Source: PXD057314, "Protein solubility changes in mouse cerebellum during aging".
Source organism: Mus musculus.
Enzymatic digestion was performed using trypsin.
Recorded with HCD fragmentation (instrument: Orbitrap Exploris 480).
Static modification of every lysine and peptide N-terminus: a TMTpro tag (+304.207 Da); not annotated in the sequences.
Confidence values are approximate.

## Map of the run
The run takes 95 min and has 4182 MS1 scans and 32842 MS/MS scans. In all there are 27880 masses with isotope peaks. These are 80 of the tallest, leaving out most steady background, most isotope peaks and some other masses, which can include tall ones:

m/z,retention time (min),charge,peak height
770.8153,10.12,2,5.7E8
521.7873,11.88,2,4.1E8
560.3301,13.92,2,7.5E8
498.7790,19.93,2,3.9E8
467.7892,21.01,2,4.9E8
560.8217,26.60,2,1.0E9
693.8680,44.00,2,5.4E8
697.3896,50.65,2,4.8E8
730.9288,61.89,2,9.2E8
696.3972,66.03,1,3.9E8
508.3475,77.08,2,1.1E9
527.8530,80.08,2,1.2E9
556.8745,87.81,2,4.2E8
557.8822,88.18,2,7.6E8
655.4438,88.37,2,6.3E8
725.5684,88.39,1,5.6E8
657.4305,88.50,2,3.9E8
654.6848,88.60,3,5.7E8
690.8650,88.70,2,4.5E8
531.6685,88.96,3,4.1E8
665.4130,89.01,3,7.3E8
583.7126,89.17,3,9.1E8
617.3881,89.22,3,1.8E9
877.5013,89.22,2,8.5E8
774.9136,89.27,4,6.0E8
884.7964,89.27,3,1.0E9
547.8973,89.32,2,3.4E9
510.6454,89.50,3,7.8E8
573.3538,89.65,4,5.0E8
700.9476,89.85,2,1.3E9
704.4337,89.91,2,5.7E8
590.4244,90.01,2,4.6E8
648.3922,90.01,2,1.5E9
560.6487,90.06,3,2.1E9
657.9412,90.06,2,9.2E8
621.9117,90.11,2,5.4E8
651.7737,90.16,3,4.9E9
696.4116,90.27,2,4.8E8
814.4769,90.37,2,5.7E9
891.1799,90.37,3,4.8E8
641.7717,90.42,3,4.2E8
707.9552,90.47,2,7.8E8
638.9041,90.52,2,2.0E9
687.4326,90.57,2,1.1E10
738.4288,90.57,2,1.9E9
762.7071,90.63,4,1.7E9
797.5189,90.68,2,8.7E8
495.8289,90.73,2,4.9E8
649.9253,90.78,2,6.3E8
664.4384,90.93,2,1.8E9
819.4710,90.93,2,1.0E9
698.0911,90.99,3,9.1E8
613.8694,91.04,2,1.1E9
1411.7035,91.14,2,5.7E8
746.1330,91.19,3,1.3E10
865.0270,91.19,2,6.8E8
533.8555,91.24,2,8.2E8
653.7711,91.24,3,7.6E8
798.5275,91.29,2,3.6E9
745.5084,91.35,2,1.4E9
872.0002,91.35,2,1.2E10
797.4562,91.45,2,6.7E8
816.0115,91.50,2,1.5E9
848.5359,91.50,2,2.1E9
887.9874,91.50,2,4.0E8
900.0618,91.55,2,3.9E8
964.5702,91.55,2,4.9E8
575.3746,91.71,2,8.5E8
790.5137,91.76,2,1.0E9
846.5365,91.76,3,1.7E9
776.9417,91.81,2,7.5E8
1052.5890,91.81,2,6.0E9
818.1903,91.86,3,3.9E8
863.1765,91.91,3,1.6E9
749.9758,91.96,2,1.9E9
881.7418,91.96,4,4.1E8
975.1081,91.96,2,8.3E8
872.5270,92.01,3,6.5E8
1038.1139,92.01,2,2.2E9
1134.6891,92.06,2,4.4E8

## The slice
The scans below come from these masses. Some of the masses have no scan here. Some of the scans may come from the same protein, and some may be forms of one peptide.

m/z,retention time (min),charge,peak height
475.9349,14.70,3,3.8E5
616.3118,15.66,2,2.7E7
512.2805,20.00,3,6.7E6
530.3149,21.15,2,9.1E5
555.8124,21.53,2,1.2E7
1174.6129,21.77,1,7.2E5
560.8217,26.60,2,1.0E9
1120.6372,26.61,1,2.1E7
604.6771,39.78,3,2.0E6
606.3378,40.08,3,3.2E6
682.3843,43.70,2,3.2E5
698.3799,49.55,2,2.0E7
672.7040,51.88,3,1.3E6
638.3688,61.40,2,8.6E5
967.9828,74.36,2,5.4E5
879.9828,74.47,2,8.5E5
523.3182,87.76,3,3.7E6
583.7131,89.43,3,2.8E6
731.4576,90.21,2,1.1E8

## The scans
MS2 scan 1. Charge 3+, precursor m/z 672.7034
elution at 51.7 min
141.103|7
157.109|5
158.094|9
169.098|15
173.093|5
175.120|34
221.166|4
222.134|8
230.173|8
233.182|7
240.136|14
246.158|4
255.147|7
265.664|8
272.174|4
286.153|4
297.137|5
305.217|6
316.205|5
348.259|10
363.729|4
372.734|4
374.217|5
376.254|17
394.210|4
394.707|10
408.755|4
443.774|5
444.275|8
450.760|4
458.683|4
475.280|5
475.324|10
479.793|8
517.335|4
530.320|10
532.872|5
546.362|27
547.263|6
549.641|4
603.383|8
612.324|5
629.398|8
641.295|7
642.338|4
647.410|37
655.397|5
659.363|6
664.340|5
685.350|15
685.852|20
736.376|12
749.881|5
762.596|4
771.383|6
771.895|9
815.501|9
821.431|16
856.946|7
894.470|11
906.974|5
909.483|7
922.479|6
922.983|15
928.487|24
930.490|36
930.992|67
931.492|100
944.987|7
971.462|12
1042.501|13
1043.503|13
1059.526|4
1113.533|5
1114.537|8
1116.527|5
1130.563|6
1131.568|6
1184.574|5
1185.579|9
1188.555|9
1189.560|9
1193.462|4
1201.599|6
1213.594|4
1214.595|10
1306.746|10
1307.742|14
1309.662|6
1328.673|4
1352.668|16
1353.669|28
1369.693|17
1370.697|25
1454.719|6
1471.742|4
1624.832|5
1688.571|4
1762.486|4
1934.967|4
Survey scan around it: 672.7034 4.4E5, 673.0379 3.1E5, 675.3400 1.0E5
Matched peaks: 175.12 = y1, 246.16 = y2, 374.22 = y3, 530.32 = y4, 265.66 = y4^2+, 659.36 = y5, 394.71 = y6^2+, 1059.53 = y9, 1130.56 = y10, 1201.60 = y11, 1369.69 = y13, 685.35 = y13^2+, 376.25 = b1, 475.32 = b2, 546.36 = b3, 647.41 = b4, 815.50 = b6, 157.11 = y1-18, 158.09 = y1-17, 642.34 = y5-17, 971.46 = y8-17, 1042.50 = y9-17, 1113.53 = y10-17, 1184.57 = y11-17, 1352.67 = y13-17, 629.40 = b4-18, 348.26 = a1, 240.14 = int. PAA, 305.22 = whole tag, 685.85 = y13^2+ iso1, 1043.50 = y9-17 iso1, 1131.57 = y10 iso1, 1370.70 = y13 iso1
Call: AVATPAAAAAEEERQAR
Confidence in the match: 99%
Source protein: Large neutral amino acids transporter small subunit 1 (Slc7a5, Q9Z127)

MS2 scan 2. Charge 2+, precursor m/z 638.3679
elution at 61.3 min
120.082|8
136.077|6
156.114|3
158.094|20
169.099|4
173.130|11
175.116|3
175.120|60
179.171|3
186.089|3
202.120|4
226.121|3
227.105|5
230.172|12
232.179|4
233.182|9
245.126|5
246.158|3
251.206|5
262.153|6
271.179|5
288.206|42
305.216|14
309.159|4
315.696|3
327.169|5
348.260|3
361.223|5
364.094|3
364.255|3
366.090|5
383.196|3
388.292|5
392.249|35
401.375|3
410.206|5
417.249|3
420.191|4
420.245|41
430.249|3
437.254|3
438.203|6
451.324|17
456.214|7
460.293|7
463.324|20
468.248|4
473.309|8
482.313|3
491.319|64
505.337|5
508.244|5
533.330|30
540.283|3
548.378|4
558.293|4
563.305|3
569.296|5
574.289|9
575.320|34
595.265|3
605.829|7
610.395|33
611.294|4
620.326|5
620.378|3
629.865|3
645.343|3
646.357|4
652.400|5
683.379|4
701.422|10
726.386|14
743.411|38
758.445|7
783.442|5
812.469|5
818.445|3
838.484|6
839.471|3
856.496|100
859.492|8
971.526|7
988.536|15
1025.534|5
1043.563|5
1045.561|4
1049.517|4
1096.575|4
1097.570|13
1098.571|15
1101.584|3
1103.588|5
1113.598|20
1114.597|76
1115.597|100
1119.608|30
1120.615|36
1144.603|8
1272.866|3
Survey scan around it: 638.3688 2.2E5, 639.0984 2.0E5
Matched peaks: 175.12 = y1, 288.21 = y2, 417.25 = y3, 575.32 = y5, 646.36 = y6, 743.41 = y7, 856.50 = y8, 420.25 = b1, 533.33 = b2, 701.42 = b4, 758.45 = b5, 859.49 = b6, 988.54 = b7, 158.09 = y1-17, 271.18 = y2-17, 558.29 = y5-17, 726.39 = y7-17, 838.48 = y8-18, 839.47 = y8-17, 392.25 = a1, 505.34 = a2, 226.12 = int. PAG, 327.17 = int. PAGT, 456.21 = int. PAGTE, 569.30 = int. PAGTEL, 305.22 = whole tag
Call: DIPAGTELR
Confidence in the match: 99%
Source protein: PR domain zinc finger protein 15 (Prdm15, E9Q8T2)

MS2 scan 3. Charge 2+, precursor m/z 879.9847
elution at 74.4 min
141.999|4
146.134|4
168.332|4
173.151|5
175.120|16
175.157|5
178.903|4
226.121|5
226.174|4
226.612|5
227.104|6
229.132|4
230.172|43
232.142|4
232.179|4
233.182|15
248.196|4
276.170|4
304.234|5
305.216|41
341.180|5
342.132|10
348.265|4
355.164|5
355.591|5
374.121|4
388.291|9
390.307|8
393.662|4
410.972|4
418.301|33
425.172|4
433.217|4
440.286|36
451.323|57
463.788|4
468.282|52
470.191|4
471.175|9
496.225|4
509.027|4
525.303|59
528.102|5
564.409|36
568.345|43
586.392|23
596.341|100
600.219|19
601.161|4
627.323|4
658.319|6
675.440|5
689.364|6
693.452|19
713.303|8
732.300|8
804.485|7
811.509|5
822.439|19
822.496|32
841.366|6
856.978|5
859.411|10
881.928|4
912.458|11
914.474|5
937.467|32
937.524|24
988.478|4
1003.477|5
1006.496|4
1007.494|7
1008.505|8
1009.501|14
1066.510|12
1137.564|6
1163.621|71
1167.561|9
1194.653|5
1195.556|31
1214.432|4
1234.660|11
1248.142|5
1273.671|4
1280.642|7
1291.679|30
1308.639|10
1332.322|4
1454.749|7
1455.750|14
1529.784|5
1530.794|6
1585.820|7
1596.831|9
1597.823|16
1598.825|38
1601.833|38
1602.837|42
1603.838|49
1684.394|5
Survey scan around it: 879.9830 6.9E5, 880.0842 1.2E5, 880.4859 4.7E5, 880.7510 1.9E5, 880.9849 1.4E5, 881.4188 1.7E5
Matched peaks: 451.32 = y1, 564.41 = y2, 693.45 = y3, 822.50 = y4, 937.52 = y5, 1163.62 = y7, 1234.66 = y8, 1291.68 = y9, 468.28 = b1, 525.30 = b2, 596.34 = b3, 822.44 = b5, 937.47 = b6, 1066.51 = b7, 1195.56 = b8, 1308.64 = b9, 675.44 = y3-18, 804.49 = y4-18, 1273.67 = y9-18, 440.29 = a1, 568.35 = a3, 1167.56 = a8, 1280.64 = a9, 226.12 = int. GAP, 227.10 = int. PE, 342.13 = int. PED, 355.16 = int. GAPE, 374.12 = int. EDE, 471.18 = int. PEDE, 600.22 = int. PEDEE, 713.30 = int. PEDEEL, 305.22 = whole tag
Call: YGAPEDEELK
Confidence in the match: 99%
Source protein: Tubulin-specific chaperone E (Tbce, Q8CIV8)

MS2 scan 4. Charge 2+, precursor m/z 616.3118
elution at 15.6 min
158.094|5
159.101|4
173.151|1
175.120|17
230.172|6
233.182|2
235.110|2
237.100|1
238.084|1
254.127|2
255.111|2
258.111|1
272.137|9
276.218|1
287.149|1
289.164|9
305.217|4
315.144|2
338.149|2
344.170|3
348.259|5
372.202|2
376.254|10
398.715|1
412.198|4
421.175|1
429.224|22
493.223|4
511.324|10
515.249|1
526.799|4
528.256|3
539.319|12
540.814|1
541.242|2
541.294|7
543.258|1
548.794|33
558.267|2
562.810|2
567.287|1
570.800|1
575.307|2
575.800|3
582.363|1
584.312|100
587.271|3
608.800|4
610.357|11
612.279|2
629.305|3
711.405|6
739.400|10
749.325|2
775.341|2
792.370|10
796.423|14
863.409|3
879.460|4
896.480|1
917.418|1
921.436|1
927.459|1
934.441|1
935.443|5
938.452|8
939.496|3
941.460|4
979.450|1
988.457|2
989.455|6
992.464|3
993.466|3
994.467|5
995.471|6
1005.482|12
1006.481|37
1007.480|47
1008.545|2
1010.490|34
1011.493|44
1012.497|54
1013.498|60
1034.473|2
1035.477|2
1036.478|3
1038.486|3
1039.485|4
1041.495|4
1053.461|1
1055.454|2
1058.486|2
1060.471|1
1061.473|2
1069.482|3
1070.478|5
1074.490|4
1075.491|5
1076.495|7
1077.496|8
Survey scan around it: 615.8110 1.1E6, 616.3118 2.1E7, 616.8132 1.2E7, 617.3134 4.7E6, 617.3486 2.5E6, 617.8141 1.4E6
Matched peaks: 175.12 = y1, 289.16 = y2, 493.22 = y4, 376.25 = b1, 539.32 = b2, 610.36 = b3, 739.40 = b4, 796.42 = b5, 158.09 = y1-17, 272.14 = y2-17, 372.20 = y3-64, 429.22 = y4-64, 558.27 = y5-64, 629.31 = y6-64, 338.15 = y6-18^2+, 792.37 = y7-64, 879.46 = b6-64, 1039.49 = b7-18, 348.26 = a1, 511.32 = a2, 582.36 = a3, 711.41 = a4, 584.31 = precursor-64^2+, 305.22 = whole tag
Call: AYAEGM(+15.99)NR
Confidence in the match: 99%
Source protein: Citrate synthase, mitochondrial (Cs, Q9CZU6)

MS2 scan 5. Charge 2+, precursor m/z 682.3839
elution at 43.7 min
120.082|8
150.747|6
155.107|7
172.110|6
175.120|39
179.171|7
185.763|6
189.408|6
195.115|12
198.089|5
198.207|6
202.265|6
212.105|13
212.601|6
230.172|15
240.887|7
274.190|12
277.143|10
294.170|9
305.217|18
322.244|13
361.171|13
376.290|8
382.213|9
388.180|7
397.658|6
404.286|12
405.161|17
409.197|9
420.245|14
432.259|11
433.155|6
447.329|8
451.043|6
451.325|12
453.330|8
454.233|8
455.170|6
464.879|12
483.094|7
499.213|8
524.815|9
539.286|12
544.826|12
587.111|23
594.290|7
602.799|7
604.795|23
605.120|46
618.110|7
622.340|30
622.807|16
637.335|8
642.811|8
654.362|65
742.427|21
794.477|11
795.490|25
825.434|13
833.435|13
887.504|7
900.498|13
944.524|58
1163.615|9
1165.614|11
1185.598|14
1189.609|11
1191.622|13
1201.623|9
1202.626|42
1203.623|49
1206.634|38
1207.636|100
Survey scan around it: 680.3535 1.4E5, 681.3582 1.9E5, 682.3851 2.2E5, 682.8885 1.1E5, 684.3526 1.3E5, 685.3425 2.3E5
Matched peaks: 175.12 = y1, 274.19 = y2, 432.26 = y4, 742.43 = y7, 944.52 = y9, 420.25 = b1, 622.34 = b3, 833.44 = b5, 305.22 = whole tag
Call: DTTPNVASVR
Confidence in the match: 99%
Source protein: Platelet glycoprotein Ib alpha chain (Gp1ba, O35930)

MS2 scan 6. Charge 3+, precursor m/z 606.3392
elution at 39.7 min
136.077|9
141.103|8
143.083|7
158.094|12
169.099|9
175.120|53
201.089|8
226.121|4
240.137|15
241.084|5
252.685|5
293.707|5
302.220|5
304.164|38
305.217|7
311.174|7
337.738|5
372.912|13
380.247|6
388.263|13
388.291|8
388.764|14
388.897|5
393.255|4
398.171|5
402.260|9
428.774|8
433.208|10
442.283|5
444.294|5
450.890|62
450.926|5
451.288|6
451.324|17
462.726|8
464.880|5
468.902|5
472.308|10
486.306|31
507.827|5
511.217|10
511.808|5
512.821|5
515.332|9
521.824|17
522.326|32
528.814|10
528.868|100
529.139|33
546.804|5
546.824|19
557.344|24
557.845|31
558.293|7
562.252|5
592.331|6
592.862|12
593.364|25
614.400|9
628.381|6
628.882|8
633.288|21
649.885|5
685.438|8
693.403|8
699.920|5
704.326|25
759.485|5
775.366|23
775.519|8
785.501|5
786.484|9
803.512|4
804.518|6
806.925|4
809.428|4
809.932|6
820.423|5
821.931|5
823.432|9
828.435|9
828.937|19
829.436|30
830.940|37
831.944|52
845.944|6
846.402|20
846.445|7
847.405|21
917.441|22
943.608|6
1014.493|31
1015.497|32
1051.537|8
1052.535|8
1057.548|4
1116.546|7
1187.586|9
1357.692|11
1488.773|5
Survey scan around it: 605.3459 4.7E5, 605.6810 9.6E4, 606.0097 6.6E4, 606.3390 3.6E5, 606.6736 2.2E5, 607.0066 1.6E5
Matched peaks: 175.12 = y1, 304.16 = y2, 433.21 = y3, 562.25 = y4, 633.29 = y5, 704.33 = y6, 775.37 = y7, 846.40 = y8, 917.44 = y9, 1014.49 = y10, 803.51 = b5, 402.26 = b5^2+, 486.31 = b7^2+, 521.82 = b8^2+, 557.34 = b9^2+, 592.86 = b10^2+, 628.38 = b11^2+, 158.09 = y1-17, 515.33 = b2-17, 614.40 = b3-17, 685.44 = b4-17, 785.50 = b5-18, 786.48 = b5-17, 393.26 = b5-18^2+, 512.82 = b8-18^2+, 775.52 = a5, 240.14 = int. PAA, 311.17 = int. PAAA, 305.22 = whole tag, 557.85 = b9^2+ iso1, 628.88 = b11^2+ iso1, 847.41 = y8 iso1, 1015.50 = y10 iso1
Call: RAVATPAAAAAEEER
Confidence in the match: 99%
Source protein: Large neutral amino acids transporter small subunit 1 (Slc7a5, Q9Z127)

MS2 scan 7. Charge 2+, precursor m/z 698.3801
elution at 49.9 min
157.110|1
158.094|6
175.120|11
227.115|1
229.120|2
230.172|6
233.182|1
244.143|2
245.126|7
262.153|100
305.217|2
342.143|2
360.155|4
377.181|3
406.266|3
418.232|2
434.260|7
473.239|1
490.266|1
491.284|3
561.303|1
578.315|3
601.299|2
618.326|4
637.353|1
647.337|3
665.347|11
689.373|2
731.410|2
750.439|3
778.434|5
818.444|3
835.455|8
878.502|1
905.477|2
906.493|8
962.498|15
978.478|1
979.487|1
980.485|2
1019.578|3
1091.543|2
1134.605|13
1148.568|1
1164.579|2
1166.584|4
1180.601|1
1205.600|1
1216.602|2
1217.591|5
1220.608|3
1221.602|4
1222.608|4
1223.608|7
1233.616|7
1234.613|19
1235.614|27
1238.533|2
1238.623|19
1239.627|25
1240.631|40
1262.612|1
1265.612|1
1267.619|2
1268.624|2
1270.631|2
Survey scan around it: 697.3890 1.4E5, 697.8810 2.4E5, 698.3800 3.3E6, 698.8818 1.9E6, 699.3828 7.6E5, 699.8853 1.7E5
Matched peaks: 175.12 = y1, 262.15 = y2, 377.18 = y3, 490.27 = y4, 561.30 = y5, 618.33 = y6, 731.41 = y7, 818.44 = y8, 905.48 = y9, 962.50 = y10, 434.26 = b1, 491.28 = b2, 578.32 = b3, 665.35 = b4, 778.43 = b5, 835.46 = b6, 906.49 = b7, 1019.58 = b8, 1134.61 = b9, 157.11 = y1-18, 158.09 = y1-17, 244.14 = y2-18, 245.13 = y2-17, 360.16 = y3-17, 473.24 = y4-17, 601.30 = y6-17, 647.34 = b4-18, 406.27 = a1, 637.35 = a4, 750.44 = a5, 878.50 = a7, 689.37 = precursor-18^2+, 229.12 = int. ID, 305.22 = whole tag
Call: EGSSIGAIDSR
Confidence in the match: 99%
Source protein: Citrate synthase, mitochondrial (Cs, Q9CZU6)

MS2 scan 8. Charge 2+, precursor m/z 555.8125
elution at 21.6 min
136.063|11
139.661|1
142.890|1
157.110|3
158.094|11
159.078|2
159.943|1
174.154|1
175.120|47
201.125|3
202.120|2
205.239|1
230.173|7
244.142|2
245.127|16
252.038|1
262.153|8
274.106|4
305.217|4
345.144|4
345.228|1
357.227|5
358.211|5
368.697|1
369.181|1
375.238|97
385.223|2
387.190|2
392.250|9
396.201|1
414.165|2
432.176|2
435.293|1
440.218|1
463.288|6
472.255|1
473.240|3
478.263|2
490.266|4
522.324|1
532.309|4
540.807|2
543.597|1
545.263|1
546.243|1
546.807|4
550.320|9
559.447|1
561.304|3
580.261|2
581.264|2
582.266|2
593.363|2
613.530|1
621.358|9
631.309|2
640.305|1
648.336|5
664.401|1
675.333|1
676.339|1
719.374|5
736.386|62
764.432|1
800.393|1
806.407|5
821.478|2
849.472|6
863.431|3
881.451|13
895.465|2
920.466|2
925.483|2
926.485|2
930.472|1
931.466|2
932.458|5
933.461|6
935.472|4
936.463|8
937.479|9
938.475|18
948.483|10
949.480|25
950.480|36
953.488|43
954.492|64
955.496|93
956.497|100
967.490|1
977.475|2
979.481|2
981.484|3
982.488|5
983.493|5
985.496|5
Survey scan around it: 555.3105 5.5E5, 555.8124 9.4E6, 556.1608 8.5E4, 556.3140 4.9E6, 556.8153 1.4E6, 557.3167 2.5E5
Matched peaks: 175.12 = y1, 262.15 = y2, 375.24 = y3, 490.27 = y4, 561.30 = y5, 648.34 = y6, 719.37 = y7, 392.25 = b1, 463.29 = b2, 550.32 = b3, 621.36 = b4, 736.39 = b5, 849.47 = b6, 157.11 = y1-18, 158.09 = y1-17, 244.14 = y2-18, 245.13 = y2-17, 357.23 = y3-18, 358.21 = y3-17, 472.26 = y4-18, 473.24 = y4-17, 631.31 = y6-17, 532.31 = b3-18, 435.29 = a2, 522.32 = a3, 593.36 = a4, 821.48 = a6, 546.81 = precursor-18^2+, 274.11 = int. SAD, 345.14 = int. ASAD, 387.19 = int. SADL, 305.22 = whole tag
Call: SASADLSR
Confidence in the match: 99%
Source protein: Microtubule-associated protein 4 (Map4, P27546)

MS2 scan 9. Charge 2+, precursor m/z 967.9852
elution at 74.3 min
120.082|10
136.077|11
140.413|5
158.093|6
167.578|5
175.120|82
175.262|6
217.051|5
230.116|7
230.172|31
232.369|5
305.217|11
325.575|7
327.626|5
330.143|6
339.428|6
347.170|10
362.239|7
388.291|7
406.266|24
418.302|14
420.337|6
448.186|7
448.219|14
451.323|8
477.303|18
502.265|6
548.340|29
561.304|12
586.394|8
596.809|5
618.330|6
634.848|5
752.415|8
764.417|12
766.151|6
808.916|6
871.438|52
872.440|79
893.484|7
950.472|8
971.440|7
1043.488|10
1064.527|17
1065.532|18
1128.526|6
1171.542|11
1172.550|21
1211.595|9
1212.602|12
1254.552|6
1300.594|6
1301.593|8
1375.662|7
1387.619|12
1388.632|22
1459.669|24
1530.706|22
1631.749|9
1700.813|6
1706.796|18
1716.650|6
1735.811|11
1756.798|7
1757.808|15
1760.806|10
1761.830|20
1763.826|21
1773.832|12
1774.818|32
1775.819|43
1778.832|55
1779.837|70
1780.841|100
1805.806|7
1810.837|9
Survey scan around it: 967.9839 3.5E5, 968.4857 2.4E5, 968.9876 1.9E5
Matched peaks: 175.12 = y1, 347.17 = y3, 448.22 = y4, 561.30 = y5, 871.44 = y7, 1043.49 = y9, 1171.54 = y10, 1300.59 = y11, 1387.62 = y12, 406.27 = b1, 477.30 = b2, 548.34 = b3, 764.42 = b5, 1064.53 = b8, 1211.60 = b9, 158.09 = y1-17, 330.14 = y3-17, 230.12 = int. AAS, 448.19 = int. QGDF, 120.08 = F immonium, 136.08 = Y immonium, 305.22 = whole tag, 1065.53 = b8 iso1, 1212.60 = b9 iso1, 1301.59 = y11 iso1
Call: TAASEQGDFYITGDR
Confidence in the match: 99%
Source protein: Acyl-coenzyme A synthetase ACSM5, mitochondrial (Acsm5, Q8BGA8)

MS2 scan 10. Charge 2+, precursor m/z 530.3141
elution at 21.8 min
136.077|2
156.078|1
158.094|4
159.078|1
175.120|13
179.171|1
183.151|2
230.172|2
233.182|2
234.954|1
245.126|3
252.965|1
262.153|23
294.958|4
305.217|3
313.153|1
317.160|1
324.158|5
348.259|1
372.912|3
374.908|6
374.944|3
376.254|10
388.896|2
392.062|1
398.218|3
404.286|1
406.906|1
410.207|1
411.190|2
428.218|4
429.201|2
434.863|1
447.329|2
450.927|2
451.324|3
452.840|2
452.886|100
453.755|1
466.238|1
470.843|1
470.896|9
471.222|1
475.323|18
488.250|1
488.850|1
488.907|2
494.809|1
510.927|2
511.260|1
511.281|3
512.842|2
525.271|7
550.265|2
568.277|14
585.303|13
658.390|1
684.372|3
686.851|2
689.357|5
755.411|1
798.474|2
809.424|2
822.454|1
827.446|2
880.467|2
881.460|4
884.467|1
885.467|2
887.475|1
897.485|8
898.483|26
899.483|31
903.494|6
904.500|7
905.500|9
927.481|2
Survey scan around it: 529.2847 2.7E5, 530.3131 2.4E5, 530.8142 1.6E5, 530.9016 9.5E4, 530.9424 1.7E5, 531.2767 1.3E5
Matched peaks: 175.12 = y1, 262.15 = y2, 488.25 = y4, 585.30 = y5, 684.37 = y6, 376.25 = b1, 475.32 = b2, 798.47 = b5, 158.09 = y1-17, 245.13 = y2-17, 471.22 = y4-17, 568.28 = y5-17, 348.26 = a1, 447.33 = a2, 324.16 = int. PPE, 411.19 = int. PPES, 305.22 = whole tag
Call: AVPPESR
Confidence in the match: 98%
Source protein: SURP and G-patch domain-containing protein 2 (Sugp2, Q8CH09)

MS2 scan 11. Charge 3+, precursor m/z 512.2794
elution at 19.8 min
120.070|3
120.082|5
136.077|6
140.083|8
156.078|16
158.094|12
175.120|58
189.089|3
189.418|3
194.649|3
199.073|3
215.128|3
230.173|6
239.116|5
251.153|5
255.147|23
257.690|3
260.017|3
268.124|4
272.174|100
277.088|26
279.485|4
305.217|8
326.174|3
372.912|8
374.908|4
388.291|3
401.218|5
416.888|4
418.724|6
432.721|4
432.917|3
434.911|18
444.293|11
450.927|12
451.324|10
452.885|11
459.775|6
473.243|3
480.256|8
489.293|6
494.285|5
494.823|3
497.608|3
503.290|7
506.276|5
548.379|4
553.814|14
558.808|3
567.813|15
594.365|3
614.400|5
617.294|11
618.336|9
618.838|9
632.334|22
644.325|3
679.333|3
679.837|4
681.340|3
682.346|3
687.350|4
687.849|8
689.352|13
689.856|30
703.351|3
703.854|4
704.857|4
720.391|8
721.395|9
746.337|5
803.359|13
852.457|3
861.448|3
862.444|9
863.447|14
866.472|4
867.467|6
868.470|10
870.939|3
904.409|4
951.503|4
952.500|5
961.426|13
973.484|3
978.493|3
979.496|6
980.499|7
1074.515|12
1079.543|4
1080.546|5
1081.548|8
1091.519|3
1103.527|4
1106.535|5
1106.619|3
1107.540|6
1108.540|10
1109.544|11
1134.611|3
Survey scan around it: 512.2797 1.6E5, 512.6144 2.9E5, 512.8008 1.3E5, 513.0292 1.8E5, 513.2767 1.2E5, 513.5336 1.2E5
Matched peaks: 175.12 = y1, 272.17 = y2, 401.22 = y3, 617.29 = y5, 746.34 = y6, 803.36 = y7, 904.41 = y8, 961.43 = y9, 1074.52 = y10, 459.78 = b6^2+, 503.29 = b7^2+, 1134.61 = b8, 567.81 = b8^2+, 632.33 = b9^2+, 158.09 = y1-17, 255.15 = y2-17, 614.40 = b3-17, 494.29 = b7-18^2+, 558.81 = b8-18^2+, 1106.62 = a8, 506.28 = precursor-18^3+, 305.22 = whole tag
Call: RLGTGESEEPR
Confidence in the match: 99%
Source protein: 182 kDa tankyrase-1-binding protein (Tnks1bp1, P58871)

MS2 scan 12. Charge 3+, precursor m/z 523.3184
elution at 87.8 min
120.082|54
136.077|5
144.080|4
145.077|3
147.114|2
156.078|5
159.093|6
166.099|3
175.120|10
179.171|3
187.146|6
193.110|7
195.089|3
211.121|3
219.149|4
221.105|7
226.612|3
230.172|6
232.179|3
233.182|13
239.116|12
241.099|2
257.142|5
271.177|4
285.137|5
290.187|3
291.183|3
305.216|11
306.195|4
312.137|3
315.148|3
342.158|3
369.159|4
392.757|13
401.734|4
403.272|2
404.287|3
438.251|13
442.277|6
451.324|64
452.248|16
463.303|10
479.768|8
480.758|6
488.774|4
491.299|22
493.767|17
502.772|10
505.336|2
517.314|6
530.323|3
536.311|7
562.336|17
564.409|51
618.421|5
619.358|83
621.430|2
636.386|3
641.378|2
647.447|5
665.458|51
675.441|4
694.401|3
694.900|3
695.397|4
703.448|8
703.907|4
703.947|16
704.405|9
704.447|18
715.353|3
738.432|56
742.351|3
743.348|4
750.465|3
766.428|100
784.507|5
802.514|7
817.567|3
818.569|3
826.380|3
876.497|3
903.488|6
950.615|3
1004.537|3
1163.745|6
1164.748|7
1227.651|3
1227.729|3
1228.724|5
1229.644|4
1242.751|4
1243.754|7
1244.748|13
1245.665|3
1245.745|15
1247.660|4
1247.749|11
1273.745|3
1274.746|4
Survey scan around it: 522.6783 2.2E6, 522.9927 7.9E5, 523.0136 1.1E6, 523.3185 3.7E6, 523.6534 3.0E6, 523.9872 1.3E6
Matched peaks: 451.32 = y1, 564.41 = y2, 665.46 = y3, 802.51 = y4, 491.30 = b1, 562.34 = b2, 619.36 = b3, 766.43 = b4, 903.49 = b5, 452.25 = b5^2+, 1004.54 = b6, 502.77 = b6^2+, 647.45 = y3-18, 784.51 = y4-18, 392.76 = y4-18^2+, 530.32 = y7-18^2+, 493.77 = b6-18^2+, 463.30 = a1, 738.43 = a4, 517.31 = precursor-18^3+, 211.12 = int. HT-28, 221.11 = int. HT-18, 239.12 = int. HT, 257.14 = int. FH-28, 285.14 = int. FH, 342.16 = int. GFH, 120.08 = F immonium, 159.09 = W immonium, 305.22 = whole tag
Call: WAGFHTIK
Confidence in the match: 99%
Source protein: SURP and G-patch domain-containing protein 2 (Sugp2, Q8CH09)

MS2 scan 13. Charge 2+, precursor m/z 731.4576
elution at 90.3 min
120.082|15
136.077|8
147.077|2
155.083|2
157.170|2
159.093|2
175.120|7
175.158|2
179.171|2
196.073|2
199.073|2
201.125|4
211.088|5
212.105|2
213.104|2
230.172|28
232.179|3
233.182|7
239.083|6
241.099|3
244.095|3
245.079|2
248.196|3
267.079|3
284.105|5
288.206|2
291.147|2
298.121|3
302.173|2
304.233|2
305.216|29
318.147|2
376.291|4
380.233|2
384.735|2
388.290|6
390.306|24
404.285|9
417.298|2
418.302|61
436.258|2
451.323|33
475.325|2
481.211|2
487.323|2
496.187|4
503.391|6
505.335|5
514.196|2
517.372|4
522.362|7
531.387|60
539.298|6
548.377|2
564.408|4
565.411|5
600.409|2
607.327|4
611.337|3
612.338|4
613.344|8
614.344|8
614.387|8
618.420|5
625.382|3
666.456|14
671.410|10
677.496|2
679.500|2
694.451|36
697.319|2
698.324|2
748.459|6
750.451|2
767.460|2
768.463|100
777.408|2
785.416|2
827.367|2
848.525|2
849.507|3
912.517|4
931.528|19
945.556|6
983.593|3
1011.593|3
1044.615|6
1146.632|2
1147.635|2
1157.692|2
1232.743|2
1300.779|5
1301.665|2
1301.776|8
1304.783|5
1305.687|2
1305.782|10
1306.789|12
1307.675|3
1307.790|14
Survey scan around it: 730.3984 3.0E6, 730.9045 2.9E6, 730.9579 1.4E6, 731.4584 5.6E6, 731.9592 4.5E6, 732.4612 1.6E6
Matched peaks: 451.32 = y1, 614.39 = y2, 671.41 = y3, 768.46 = y4, 384.74 = y4^2+, 931.53 = y5, 1044.62 = y6, 418.30 = b1, 531.39 = b2, 694.45 = b3, 848.53 = b5, 1011.59 = b6, 750.45 = y4-18, 390.31 = a1, 503.39 = a2, 666.46 = a3, 983.59 = a6, 155.08 = int. PG, 318.15 = int. YPG, 481.21 = int. YPGY, 136.08 = Y immonium, 305.22 = whole tag
Call: LLYPGYK
Confidence in the match: 99%
Source protein: Rab3 GTPase-activating protein non-catalytic subunit (Rab3gap2, Q8BMG7)

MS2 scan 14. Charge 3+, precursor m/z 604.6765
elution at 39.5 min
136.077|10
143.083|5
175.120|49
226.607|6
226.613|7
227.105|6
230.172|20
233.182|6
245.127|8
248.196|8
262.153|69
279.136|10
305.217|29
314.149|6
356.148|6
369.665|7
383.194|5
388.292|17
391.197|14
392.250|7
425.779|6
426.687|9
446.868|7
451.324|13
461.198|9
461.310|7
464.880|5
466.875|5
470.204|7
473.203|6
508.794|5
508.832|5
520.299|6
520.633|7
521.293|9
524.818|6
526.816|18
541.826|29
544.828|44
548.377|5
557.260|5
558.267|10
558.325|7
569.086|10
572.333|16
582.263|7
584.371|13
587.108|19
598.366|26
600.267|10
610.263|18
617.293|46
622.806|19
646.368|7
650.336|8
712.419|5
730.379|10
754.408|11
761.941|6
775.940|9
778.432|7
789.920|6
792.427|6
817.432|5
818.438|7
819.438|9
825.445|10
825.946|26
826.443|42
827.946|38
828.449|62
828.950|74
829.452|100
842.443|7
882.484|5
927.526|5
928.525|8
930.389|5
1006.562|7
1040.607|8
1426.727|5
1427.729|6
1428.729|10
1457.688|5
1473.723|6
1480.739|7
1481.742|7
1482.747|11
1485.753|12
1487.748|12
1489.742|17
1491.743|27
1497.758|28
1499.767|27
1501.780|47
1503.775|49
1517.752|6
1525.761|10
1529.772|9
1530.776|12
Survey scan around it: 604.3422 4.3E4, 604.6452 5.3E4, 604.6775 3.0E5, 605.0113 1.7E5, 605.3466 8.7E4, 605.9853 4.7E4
Matched peaks: 175.12 = y1, 262.15 = y2, 391.20 = y3, 617.29 = y5, 730.38 = y6, 646.37 = y8^2+, 392.25 = b1, 521.29 = b2, 650.34 = b3, 541.83 = b4^2+, 598.37 = b5^2+, 775.94 = b8^2+, 245.13 = y2-17, 600.27 = y5-17, 356.15 = int. PEE, 305.22 = whole tag
Call: SEEKIPEESR
Confidence in the match: 99%
Source protein: Kinase non-catalytic C-lobe domain-containing protein 1 (Kndc1, Q0KK55)

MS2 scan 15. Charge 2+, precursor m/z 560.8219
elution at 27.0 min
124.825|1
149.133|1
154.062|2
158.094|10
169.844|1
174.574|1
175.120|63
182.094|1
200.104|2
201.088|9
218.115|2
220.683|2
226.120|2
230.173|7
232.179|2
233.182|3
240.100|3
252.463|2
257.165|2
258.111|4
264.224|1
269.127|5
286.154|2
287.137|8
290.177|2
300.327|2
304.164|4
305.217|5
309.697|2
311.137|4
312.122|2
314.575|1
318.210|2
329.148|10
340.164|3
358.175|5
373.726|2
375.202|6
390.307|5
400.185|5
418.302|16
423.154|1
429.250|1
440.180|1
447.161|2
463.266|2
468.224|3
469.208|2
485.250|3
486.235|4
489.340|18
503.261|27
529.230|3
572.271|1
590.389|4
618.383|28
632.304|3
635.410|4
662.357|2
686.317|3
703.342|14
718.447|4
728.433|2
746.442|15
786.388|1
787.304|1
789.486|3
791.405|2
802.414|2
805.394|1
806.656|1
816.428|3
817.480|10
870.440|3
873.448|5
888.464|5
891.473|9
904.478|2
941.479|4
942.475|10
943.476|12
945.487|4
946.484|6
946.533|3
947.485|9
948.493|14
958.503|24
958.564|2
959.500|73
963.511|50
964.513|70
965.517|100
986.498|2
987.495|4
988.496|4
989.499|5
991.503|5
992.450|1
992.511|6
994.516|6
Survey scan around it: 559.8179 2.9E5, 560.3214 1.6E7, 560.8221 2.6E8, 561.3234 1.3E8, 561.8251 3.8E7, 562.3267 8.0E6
Matched peaks: 175.12 = y1, 304.16 = y2, 375.20 = y3, 503.26 = y4, 632.30 = y5, 703.34 = y6, 418.30 = b1, 489.34 = b2, 618.38 = b3, 746.44 = b4, 817.48 = b5, 158.09 = y1-17, 286.15 = y2-18, 287.14 = y2-17, 358.18 = y3-17, 485.25 = y4-18, 486.24 = y4-17, 686.32 = y6-17, 728.43 = b4-18, 390.31 = a1, 590.39 = a3, 718.45 = a4, 789.49 = a5, 311.14 = int. AEQ-18, 329.15 = int. AEQ, 400.19 = int. AEQA, 305.22 = whole tag
Call: LAEQAER
Confidence in the match: 99%
Source protein: 14-3-3 protein epsilon (Ywhae, P62259) (or a close relative)

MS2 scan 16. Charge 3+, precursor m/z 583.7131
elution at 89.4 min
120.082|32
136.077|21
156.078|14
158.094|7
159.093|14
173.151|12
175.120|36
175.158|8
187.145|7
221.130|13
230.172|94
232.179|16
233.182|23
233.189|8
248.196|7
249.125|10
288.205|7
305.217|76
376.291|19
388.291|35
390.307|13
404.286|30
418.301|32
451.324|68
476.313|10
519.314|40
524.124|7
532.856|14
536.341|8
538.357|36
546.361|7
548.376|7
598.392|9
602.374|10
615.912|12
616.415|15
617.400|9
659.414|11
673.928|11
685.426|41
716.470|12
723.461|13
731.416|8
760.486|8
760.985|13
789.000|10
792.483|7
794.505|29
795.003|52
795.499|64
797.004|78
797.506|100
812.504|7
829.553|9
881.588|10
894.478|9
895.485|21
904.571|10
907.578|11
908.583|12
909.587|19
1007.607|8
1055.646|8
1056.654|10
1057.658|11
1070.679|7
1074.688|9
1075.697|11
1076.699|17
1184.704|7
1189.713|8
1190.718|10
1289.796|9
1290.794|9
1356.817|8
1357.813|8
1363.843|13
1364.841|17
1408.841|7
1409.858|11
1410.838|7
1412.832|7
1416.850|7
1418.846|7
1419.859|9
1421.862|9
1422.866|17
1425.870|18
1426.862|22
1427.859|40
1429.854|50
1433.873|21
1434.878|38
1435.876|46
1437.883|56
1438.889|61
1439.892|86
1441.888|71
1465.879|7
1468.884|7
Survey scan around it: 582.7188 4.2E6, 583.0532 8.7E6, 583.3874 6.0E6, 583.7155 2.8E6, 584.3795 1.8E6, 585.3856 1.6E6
Matched peaks: 451.32 = y1, 538.36 = y2, 685.43 = y3, 615.91 = y5^2+, 404.29 = b1, 519.31 = b2, 476.31 = b3^2+, 532.86 = b4^2+, 376.29 = a1, 120.08 = F immonium, 305.22 = whole tag, 616.42 = y5^2+ iso1
Call: VDKIFSK
Confidence in the match: 90%
Source protein: Visinin-like protein 1 (Vsnl1, P62761)

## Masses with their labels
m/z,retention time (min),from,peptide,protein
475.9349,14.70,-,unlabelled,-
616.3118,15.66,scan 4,AYAEGM(+15.99)NR,Cs
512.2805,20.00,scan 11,RLGTGESEEPR,Tnks1bp1
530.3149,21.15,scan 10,AVPPESR,Sugp2
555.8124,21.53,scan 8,SASADLSR,Map4
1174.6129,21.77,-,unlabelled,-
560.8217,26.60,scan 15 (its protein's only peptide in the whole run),LAEQAER,Ywhae (or a close relative) (rests on one peptide)
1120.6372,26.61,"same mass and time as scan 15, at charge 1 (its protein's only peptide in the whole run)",LAEQAER,Ywhae (or a close relative) (rests on one peptide)
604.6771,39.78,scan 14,SEEKIPEESR,Kndc1
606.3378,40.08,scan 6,RAVATPAAAAAEEER,Slc7a5
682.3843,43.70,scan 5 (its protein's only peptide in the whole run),DTTPNVASVR,Gp1ba (rests on one peptide)
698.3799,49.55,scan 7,EGSSIGAIDSR,Cs
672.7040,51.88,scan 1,AVATPAAAAAEEERQAR,Slc7a5
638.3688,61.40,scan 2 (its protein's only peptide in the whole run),DIPAGTELR,Prdm15 (rests on one peptide)
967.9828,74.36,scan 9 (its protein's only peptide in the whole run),TAASEQGDFYITGDR,Acsm5 (rests on one peptide)
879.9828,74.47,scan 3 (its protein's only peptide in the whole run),YGAPEDEELK,Tbce (rests on one peptide)
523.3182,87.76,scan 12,WAGFHTIK,Sugp2
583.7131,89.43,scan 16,VDKIFSK,Vsnl1
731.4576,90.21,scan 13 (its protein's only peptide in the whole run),LLYPGYK,Rab3gap2 (rests on one peptide)

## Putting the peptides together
- Scans 1 and 6: 2 peptides of Large neutral amino acids transporter small subunit 1 (Slc7a5, Q9Z127). These scans cover residues 9-26 of its 512 residues.
- Scans 4 and 7: 2 peptides of Citrate synthase, mitochondrial (Cs, Q9CZU6). These scans cover residues 184-191 and 223-233 of its 464 residues.
- Scans 10 and 12: 2 peptides of SURP and G-patch domain-containing protein 2 (Sugp2, Q8CH09). These scans cover residues 325-332 and 537-543 of its 1067 residues.